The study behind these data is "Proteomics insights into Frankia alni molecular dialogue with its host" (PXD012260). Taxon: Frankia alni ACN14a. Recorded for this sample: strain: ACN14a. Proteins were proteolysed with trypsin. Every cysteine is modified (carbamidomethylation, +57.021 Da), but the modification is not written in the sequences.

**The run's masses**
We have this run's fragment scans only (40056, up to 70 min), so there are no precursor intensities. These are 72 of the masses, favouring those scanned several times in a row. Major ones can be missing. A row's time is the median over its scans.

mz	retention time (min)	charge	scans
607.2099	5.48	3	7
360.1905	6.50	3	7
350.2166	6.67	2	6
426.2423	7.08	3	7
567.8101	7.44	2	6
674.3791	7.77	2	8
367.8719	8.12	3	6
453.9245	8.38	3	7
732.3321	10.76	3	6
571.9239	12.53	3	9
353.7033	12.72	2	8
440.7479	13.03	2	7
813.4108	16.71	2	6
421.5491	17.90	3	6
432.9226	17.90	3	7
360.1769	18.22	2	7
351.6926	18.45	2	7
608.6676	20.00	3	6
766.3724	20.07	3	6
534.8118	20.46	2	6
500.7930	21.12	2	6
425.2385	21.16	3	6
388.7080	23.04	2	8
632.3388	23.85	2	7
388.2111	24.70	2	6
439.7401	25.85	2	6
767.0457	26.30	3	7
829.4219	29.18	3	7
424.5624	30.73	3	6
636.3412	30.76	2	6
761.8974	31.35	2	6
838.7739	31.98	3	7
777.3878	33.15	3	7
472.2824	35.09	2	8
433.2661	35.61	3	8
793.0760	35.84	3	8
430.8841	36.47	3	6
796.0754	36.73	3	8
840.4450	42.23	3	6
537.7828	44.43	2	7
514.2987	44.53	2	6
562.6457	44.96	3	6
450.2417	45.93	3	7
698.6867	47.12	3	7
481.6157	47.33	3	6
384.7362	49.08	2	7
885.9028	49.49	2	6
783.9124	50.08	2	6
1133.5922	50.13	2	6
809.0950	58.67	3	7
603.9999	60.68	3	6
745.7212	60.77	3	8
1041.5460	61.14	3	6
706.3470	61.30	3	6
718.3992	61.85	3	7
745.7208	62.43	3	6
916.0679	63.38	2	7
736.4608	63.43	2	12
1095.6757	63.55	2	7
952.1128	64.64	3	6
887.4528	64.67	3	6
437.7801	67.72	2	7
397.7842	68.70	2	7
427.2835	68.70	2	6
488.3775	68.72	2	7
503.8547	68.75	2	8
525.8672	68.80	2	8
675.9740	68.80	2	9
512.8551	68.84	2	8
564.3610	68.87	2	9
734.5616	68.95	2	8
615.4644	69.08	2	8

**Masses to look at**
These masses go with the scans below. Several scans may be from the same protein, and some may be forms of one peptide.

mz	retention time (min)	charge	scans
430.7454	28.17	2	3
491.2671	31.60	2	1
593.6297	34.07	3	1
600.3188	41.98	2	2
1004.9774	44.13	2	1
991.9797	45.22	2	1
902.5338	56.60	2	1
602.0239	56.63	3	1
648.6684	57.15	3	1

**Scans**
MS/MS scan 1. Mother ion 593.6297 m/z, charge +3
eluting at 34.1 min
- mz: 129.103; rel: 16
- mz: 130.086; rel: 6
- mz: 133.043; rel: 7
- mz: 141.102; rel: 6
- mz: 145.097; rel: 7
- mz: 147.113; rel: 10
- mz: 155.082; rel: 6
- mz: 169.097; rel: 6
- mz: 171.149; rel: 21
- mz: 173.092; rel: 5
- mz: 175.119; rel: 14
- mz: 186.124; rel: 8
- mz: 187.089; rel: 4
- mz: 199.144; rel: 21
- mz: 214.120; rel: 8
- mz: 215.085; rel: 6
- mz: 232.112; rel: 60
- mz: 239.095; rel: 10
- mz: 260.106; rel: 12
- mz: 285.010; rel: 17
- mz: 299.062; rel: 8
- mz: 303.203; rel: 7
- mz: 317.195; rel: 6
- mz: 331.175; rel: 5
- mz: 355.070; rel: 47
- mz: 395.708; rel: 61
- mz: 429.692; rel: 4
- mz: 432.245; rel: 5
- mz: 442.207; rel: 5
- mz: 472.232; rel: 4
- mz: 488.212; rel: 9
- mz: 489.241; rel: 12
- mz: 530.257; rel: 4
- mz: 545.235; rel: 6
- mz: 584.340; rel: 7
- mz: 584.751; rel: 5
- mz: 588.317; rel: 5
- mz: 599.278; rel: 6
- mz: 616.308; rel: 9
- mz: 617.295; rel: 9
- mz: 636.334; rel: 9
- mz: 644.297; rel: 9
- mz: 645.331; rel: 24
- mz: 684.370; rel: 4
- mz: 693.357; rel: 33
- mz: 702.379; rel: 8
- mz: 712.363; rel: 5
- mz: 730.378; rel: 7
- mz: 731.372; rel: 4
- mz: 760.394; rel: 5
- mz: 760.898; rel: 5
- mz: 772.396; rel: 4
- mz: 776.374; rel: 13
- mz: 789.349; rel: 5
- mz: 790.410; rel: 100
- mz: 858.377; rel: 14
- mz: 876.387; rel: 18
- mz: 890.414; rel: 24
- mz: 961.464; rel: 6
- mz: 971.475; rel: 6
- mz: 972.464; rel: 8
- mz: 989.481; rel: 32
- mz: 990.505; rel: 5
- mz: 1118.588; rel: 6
Ion assignments:
129.103 y1-H2O
130.086 y1-NH3
133.043 a1
147.113 y1
155.082 internal-PG
186.124 internal-KG
232.112 a2
260.106 b2
303.203 y3
395.708 y8 2+
429.692 b9-H2O 2+
432.245 y4
488.212 internal-PGGFE
545.235 internal-PGGFEG
636.334 y6
693.357 y7
760.394 y16 2+
760.898 y16 2+ iso1
772.396 y8-H2O
789.349 b8
790.410 y8
858.377 b9-H2O
876.387 b9
989.481 b10
1118.588 y12
Best match: CVGTDKGASIPGGFEGVK
Estimated confidence: 99%
Next best: nothing close
Source protein: Amino acid ABC transporter (FRAAL3532, Q0RJY5)
Another precursor seems to contribute: VVVNMGVGDAAR/2 at m/z 594.31, with y1 175.119, b2 199.144, y3 317.195, y5 489.241, y7 645.331, y8 776.374, y9 890.414

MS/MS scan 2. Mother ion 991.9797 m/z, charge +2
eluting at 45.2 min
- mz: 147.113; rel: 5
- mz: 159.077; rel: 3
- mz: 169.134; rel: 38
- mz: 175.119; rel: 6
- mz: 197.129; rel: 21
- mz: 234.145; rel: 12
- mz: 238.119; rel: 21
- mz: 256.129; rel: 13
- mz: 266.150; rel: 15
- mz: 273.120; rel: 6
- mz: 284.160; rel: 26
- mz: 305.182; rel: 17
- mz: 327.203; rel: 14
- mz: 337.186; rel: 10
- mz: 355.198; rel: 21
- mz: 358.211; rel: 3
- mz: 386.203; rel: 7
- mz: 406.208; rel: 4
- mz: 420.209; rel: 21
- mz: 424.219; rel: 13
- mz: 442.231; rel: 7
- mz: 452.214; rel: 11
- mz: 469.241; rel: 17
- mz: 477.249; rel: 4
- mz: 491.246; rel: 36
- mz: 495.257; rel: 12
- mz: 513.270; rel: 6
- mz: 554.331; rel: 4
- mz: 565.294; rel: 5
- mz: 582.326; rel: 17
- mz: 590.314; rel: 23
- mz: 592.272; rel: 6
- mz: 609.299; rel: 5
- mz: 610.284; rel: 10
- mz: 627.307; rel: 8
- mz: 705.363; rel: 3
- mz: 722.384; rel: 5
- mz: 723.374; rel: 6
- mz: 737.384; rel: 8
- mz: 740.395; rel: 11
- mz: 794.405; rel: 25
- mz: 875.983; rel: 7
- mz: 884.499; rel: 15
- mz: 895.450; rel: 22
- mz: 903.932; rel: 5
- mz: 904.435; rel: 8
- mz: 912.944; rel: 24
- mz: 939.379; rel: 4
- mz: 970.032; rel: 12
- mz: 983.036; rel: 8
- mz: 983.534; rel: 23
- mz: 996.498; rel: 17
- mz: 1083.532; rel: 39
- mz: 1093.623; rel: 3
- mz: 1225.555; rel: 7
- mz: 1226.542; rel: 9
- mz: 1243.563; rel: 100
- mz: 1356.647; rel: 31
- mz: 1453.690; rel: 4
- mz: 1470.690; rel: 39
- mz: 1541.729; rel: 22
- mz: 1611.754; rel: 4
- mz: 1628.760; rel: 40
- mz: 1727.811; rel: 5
Ion assignments:
147.113 y1
159.077 b2
169.134 internal-PV-CO
197.129 internal-PV
234.145 y2
238.119 b3-H2O
256.129 b3
266.150 internal-SPV-H2O
273.120 internal-SAN
284.160 internal-SPV
305.182 y3
327.203 a4
337.186 b4-H2O
355.198 b4
386.203 internal-SANI
420.209 y4
424.219 b5-H2O
442.231 b5
469.241 internal-PVSAN
491.246 y5
495.257 b6-H2O
513.270 b6
582.326 internal-PVSANI
590.314 y6
609.299 b7-H2O
610.284 b7-NH3
627.307 b7
722.384 b8-H2O
723.374 b8-NH3
737.384 y7
740.395 b8
794.405 y8
895.450 y9
903.932 y18-H2O 2+
904.435 y18-NH3 2+
912.944 y18 2+
996.498 y10
1083.532 y11
1225.555 y12-H2O
1226.542 y12-NH3
1243.563 y12
1356.647 y13
1470.690 y14
1541.729 y15
1628.760 y16
Best match: ASPVSANICSTTGFVADASK
Estimated confidence: 99%
Next best: nothing close
Source protein: Amino acid ABC transporter (FRAAL3532, Q0RJY5)

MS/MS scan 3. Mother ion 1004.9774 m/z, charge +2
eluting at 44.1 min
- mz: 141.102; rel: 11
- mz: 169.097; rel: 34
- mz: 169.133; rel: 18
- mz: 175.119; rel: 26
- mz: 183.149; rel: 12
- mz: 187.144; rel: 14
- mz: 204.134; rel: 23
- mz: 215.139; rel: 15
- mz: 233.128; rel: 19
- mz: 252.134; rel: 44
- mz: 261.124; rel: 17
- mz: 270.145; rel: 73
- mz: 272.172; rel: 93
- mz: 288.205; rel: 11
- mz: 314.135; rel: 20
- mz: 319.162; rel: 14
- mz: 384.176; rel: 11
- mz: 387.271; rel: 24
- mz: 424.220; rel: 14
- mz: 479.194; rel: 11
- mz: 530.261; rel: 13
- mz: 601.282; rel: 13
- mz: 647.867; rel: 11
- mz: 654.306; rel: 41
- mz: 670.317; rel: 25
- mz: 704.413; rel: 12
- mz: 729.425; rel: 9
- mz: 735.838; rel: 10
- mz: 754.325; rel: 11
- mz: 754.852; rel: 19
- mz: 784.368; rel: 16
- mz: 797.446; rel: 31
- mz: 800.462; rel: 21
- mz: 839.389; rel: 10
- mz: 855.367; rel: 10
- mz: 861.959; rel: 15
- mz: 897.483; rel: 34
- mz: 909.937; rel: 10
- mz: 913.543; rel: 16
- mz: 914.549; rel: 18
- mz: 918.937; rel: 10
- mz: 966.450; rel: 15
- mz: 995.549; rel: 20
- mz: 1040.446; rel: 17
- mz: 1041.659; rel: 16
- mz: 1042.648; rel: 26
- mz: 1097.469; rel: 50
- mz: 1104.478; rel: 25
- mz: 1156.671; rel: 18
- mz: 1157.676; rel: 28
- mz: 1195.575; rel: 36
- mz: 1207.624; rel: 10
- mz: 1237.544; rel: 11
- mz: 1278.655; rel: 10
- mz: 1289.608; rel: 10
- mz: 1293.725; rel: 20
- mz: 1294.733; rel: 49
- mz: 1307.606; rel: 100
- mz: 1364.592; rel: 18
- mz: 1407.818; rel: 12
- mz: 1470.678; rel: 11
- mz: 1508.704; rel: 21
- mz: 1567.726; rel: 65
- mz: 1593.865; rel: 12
Ion assignments:
204.134 y2
252.134 b3-H2O
270.145 b3
319.162 y3
424.220 b5-H2O
479.194 y4
530.261 internal-PATPY
654.306 y13 2+
735.838 y14 2+
754.325 y6
784.368 y15 2+
855.367 y7
909.937 y18-H2O 2+
918.937 y18 2+
1040.446 y10
1097.469 y11
1289.608 y13-H2O
1307.606 y13
1470.678 y14
1567.726 y15
Best match: TAPATPYPIGGGATFQCN(deam)GK
Estimated confidence: 99%
Next best: nothing close
Source protein: Amino acid ABC transporter (FRAAL3532, Q0RJY5)

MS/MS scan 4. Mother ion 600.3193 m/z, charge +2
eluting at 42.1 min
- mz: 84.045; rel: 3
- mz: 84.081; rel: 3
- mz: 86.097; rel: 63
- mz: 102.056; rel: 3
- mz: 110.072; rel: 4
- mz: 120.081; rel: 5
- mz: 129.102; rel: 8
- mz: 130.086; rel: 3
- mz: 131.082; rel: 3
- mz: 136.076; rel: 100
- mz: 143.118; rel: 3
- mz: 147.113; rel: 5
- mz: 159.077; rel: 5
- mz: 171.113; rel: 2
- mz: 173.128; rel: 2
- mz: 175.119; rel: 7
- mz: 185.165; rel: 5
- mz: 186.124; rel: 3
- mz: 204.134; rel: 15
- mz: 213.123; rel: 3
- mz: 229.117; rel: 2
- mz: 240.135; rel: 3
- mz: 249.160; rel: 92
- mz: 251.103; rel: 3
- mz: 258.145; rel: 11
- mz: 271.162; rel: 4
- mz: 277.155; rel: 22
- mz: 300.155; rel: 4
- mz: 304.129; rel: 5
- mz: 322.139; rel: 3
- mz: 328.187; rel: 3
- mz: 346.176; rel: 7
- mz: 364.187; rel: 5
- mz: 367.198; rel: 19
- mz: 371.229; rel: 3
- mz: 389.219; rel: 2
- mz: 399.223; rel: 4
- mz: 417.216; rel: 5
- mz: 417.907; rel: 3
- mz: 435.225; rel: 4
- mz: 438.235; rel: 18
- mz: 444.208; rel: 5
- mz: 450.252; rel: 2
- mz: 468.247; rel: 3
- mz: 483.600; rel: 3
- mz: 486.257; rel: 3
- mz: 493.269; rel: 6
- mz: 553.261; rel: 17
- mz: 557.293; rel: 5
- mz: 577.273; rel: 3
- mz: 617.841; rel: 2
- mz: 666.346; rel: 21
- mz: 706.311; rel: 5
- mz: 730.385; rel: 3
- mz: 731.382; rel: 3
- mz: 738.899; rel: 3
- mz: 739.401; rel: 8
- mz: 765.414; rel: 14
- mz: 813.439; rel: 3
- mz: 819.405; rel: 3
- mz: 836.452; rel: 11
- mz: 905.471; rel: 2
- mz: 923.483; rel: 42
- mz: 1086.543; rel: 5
Ion assignments:
84.081 Imm-K-NH3
86.097 Imm-L/I
129.102 y1-H2O
130.086 y1-NH3
131.082 internal-SA-CO
136.076 Imm-Y
143.118 internal-AV-CO
147.113 y1
159.077 internal-SA
171.113 internal-AV
186.124 y2-H2O
204.134 y2
229.117 internal-ID
240.135 internal-SAV-H2O
249.160 a2
251.103 internal-YS
258.145 internal-SAV
277.155 b2
300.155 internal-IDA
304.129 internal-YSA-H2O
322.139 internal-YSA
328.187 internal-VID
346.176 b3-H2O
364.187 b3
367.198 y3
371.229 internal-SAVI
399.223 internal-AVID
417.216 b4-H2O
435.225 b4
438.235 y4
553.261 y5
666.346 y6
765.414 y7
836.452 y8
905.471 y9-H2O
923.483 y9
1086.543 y10
Best match: LYSAVIDAYGK
Estimated confidence: 99%
Next best: nothing close
Source protein: Amino acid ABC transporter (FRAAL3532, Q0RJY5)

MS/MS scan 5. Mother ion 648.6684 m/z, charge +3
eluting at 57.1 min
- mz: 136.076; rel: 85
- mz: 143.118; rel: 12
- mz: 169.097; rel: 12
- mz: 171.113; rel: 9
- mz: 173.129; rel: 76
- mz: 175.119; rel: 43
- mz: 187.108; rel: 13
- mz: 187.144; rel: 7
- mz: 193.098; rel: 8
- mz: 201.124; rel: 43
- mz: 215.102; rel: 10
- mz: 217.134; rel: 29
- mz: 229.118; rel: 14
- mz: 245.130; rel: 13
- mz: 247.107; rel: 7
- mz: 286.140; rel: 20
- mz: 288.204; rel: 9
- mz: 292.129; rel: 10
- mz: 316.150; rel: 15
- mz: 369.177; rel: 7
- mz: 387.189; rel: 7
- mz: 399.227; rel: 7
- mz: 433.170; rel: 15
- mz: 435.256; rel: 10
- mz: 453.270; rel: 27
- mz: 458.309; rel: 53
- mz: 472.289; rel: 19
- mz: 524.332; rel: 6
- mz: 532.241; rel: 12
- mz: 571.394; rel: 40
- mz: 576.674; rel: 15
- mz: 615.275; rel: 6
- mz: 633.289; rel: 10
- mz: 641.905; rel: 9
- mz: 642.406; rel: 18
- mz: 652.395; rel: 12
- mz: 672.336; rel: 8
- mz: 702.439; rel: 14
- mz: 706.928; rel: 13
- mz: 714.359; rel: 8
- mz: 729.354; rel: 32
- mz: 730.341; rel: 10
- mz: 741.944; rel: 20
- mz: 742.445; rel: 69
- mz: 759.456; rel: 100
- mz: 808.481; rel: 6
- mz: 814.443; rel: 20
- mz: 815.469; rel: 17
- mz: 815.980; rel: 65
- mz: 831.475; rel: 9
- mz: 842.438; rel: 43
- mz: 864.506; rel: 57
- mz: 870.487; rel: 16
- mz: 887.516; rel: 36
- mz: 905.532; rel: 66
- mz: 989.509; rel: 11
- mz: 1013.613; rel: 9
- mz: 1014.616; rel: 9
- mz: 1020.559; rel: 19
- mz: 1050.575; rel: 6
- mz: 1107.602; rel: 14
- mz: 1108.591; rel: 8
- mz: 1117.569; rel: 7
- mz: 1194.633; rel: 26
Ion assignments:
136.076 Imm-Y
143.118 internal-LG-CO
169.097 internal-VS-H2O
171.113 internal-LG
173.129 a2
175.119 y1
187.108 internal-VS
201.124 b2
215.102 internal-VD
286.140 internal-VDA
288.204 y2
292.129 internal-YQ
316.150 b3
369.177 b4-H2O
387.189 b4
458.309 y4
532.241 b5-H2O
571.394 y5
633.289 b6-H2O
702.439 y6
759.456 y7
870.487 y8-NH3
887.516 y8
1050.575 y9
1107.602 y10
1194.633 y11
Best match: TVDAYTVSGYQGMLGLIR
Estimated confidence: 99%
Next best: nothing close
Source protein: Amino acid ABC transporter (FRAAL3532, Q0RJY5)

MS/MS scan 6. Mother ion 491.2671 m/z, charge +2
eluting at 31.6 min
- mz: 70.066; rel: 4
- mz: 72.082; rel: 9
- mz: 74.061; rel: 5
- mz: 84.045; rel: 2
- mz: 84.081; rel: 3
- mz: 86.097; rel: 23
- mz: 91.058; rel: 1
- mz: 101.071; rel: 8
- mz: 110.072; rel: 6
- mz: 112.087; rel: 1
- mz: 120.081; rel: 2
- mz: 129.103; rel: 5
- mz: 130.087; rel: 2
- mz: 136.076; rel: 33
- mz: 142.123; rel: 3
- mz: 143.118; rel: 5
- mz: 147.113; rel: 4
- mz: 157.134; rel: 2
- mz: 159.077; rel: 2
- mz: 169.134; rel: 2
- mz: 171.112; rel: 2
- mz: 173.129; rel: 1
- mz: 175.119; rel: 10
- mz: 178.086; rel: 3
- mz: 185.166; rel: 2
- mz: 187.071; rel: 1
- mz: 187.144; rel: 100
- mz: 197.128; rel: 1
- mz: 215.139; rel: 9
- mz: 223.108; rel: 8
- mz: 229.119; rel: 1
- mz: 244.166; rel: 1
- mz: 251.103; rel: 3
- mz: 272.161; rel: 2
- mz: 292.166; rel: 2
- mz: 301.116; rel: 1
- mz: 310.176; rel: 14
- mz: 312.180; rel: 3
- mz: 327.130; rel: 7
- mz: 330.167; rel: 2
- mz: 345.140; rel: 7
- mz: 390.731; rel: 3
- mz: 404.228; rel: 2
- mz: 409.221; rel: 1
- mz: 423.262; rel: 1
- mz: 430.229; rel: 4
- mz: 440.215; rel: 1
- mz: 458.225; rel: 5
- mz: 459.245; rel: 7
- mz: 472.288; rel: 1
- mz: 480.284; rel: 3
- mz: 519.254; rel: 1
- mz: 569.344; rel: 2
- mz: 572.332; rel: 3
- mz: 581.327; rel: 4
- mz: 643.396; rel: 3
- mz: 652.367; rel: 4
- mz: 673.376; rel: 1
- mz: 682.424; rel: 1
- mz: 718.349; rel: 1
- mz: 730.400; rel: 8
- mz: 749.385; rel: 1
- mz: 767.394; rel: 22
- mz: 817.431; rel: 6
Ion assignments:
74.061 a1
84.081 Imm-K-NH3
86.097 Imm-L/I
129.103 y1-H2O
130.087 y1-NH3
136.076 Imm-Y
143.118 internal-GI-CO
147.113 y1
159.077 internal-TG
171.112 internal-GI
187.071 internal-DA
187.144 a2
197.128 b2-H2O
215.139 b2
229.119 internal-ID
272.161 internal-TGI
292.166 y2-H2O
310.176 y2
330.167 b3
345.140 internal-DATG
423.262 y3
480.284 y4
581.327 y5
652.367 y6
749.385 y7-H2O
767.394 y7
Best match: TIDATGIYK
Estimated confidence: 99%
Next best: nothing close
Source protein: Amino acid ABC transporter (FRAAL3532, Q0RJY5)

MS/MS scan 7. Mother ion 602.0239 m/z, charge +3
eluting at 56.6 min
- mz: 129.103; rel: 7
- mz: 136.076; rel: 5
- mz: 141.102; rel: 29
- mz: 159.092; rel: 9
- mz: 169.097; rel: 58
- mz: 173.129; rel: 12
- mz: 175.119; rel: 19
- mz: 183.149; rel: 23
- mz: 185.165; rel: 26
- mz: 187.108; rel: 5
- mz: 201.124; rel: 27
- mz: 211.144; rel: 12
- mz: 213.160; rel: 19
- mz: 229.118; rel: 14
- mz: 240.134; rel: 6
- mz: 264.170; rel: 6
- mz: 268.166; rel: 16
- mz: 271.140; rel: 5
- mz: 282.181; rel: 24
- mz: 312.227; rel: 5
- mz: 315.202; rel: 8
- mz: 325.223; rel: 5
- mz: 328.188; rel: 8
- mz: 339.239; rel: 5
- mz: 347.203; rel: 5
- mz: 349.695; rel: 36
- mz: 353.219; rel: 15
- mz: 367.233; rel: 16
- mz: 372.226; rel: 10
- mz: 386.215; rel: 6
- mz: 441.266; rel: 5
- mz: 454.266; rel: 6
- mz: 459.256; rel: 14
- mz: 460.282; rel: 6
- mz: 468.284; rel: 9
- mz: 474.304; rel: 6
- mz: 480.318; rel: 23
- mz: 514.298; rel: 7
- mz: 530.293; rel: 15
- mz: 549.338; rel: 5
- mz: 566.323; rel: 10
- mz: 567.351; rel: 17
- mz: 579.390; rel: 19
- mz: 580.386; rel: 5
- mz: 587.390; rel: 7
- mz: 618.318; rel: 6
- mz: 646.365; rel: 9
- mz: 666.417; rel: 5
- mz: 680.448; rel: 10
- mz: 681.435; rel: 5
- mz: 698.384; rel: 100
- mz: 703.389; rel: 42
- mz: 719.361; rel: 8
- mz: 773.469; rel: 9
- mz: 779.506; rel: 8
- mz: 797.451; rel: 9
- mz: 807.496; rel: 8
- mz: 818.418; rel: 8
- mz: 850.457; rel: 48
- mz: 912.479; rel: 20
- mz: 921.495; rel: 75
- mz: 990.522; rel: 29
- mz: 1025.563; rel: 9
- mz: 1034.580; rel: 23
Ion assignments:
129.103 y1-H2O
173.129 a2
201.124 b2
240.134 internal-PAA
268.166 internal-PAV
312.227 internal-VVL
315.202 y3
328.188 internal-VID
349.695 y8 2+
367.233 internal-PAVV
372.226 y4
459.256 y5
468.284 b5
480.318 internal-PAVVL
530.293 y6
549.338 b6-H2O
567.351 b6
579.390 internal-PAVVLV
698.384 y8
779.506 b8
797.451 y9
912.479 y10
1025.563 y11
Best match: LSPAVVLVIDVPAASGPAK
Estimated confidence: 99%
Next best: nothing close
Source protein: Amino acid ABC transporter (FRAAL3532, Q0RJY5)
Another precursor seems to contribute: APIAFGWLTAR/2 at m/z 601.84, with b2 169.097, y1 175.119, b3 282.181, y3 347.203, b4 353.219, y5 646.365, y6 703.389, y7 850.457, y8 921.495, y9 1034.580

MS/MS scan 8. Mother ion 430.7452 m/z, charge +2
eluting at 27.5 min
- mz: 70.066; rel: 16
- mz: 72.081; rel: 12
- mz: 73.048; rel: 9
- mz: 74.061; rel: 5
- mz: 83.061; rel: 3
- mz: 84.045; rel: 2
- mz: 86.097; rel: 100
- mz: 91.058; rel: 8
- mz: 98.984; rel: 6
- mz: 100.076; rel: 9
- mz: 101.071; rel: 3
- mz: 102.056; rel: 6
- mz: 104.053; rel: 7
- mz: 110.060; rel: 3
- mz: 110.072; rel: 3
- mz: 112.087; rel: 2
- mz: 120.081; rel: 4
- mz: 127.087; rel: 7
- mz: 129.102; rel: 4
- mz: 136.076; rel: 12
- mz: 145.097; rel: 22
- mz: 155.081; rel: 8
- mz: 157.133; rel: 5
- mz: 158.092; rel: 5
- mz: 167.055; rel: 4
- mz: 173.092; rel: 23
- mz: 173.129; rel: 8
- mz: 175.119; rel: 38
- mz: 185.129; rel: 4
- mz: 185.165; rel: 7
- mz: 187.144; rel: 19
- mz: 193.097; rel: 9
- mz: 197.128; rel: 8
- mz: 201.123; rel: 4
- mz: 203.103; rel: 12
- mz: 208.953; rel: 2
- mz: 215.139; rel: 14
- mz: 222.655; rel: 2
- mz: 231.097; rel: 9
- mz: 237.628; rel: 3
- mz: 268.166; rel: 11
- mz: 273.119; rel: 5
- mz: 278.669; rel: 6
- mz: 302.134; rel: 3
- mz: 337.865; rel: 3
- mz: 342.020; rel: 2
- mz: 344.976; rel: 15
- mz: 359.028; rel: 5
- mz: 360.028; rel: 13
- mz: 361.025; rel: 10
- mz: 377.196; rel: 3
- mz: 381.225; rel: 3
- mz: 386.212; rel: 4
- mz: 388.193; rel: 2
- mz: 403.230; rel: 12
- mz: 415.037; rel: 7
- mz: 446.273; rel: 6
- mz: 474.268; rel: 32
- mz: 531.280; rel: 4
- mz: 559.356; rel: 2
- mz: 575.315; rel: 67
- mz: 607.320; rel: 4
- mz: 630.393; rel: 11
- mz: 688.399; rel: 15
Ion assignments:
74.061 Imm-T
86.097 Imm-L/I
112.087 Imm-R-NH3
145.097 a2
155.081 b2-H2O
157.133 internal-AL-CO
158.092 y1-NH3
173.092 b2
175.119 y1
185.129 internal-AL
187.144 internal-TI-CO
197.128 internal-TI-H2O
215.139 internal-TI
268.166 b3-H2O
273.119 y2-NH3
403.230 y3
474.268 y4
575.315 y5
688.399 y6
Best match: ATITALDR
Estimated confidence: 99%
Next best: nothing close
Source protein: Amino acid ABC transporter (FRAAL3532, Q0RJY5)

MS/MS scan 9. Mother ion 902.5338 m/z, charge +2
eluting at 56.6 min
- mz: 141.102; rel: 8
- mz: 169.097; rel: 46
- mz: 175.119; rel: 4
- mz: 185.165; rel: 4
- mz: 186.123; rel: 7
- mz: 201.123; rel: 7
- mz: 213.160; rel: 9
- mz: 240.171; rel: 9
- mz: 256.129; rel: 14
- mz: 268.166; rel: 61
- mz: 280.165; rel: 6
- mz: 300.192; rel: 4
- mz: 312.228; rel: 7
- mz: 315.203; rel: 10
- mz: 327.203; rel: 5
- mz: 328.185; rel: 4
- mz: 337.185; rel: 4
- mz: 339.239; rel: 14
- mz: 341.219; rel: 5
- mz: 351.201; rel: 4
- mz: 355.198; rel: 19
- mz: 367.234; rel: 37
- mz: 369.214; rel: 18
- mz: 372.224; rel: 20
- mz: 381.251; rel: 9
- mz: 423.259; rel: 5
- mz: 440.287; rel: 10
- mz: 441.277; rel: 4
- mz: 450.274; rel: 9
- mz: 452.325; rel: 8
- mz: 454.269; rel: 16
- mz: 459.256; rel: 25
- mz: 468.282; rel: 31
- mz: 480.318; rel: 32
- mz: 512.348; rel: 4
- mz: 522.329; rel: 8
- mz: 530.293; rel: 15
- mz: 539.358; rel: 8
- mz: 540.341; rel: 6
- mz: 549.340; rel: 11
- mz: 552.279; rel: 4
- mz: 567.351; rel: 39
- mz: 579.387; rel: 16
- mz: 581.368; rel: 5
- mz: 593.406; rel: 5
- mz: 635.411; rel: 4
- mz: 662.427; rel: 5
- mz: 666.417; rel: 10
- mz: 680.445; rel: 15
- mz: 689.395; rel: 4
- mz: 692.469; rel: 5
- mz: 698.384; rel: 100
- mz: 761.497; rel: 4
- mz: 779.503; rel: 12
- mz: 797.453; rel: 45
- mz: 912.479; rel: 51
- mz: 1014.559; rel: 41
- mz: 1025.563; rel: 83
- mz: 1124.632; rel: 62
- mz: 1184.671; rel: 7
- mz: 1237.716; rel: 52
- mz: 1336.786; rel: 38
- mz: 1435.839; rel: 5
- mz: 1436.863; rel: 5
The same neutral mass as scan 7, in a different charge state and at about the same time. Shared peaks include scan 7's y3, y4, y5, y6, y8, y9, y10 and y11.
Ion assignments:
141.102 internal-PA-CO
169.097 internal-PA
185.165 internal-VL-CO
201.123 b2
213.160 internal-VL
256.129 internal-SPA
268.166 internal-PAV
280.165 b3-H2O
312.228 internal-VVL
315.203 y3
328.185 internal-VID
341.219 a4
351.201 b4-H2O
355.198 y4-NH3
367.234 internal-PAVV
369.214 b4
372.224 y4
440.287 a5
450.274 b5-H2O
459.256 y5
468.282 b5
480.318 internal-PAVVL
530.293 y6
539.358 a6
549.340 b6-H2O
567.351 b6
579.387 internal-PAVVLV
662.427 b7-H2O
698.384 y8
761.497 b8-H2O
779.503 b8
797.453 y9
912.479 y10
1025.563 y11
1124.632 y12
1237.716 y13
1336.786 y14
Best match: LSPAVVLVIDVPAASGPAK
Estimated confidence: 99%
Next best: nothing close
Source protein: Amino acid ABC transporter (FRAAL3532, Q0RJY5)

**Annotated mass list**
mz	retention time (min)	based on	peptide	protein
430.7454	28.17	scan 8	ATITALDR	Amino acid ABC transporter (Q0RJY5)
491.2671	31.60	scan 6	TIDATGIYK	Amino acid ABC transporter (Q0RJY5)
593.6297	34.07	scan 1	CVGTDKGASIPGGFEGVK	Amino acid ABC transporter (Q0RJY5)
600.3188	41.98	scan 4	LYSAVIDAYGK	Amino acid ABC transporter (Q0RJY5)
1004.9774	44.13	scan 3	TAPATPYPIGGGATFQCN(deam)GK	Amino acid ABC transporter (Q0RJY5)
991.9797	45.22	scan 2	ASPVSANICSTTGFVADASK	Amino acid ABC transporter (Q0RJY5)
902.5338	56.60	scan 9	LSPAVVLVIDVPAASGPAK	Amino acid ABC transporter (Q0RJY5)
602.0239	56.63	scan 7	LSPAVVLVIDVPAASGPAK	Amino acid ABC transporter (Q0RJY5)
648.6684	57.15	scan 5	TVDAYTVSGYQGMLGLIR	Amino acid ABC transporter (Q0RJY5)

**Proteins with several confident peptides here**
- Scans 1, 2, 3, 4, 5, 6, 7, 8 and 9: 8 peptides of Amino acid ABC transporter (FRAAL3532, Q0RJY5). These scans cover residues 199-217, 281-306, 322-332, 336-353, 374-413 and 422-430 of its 434 residues.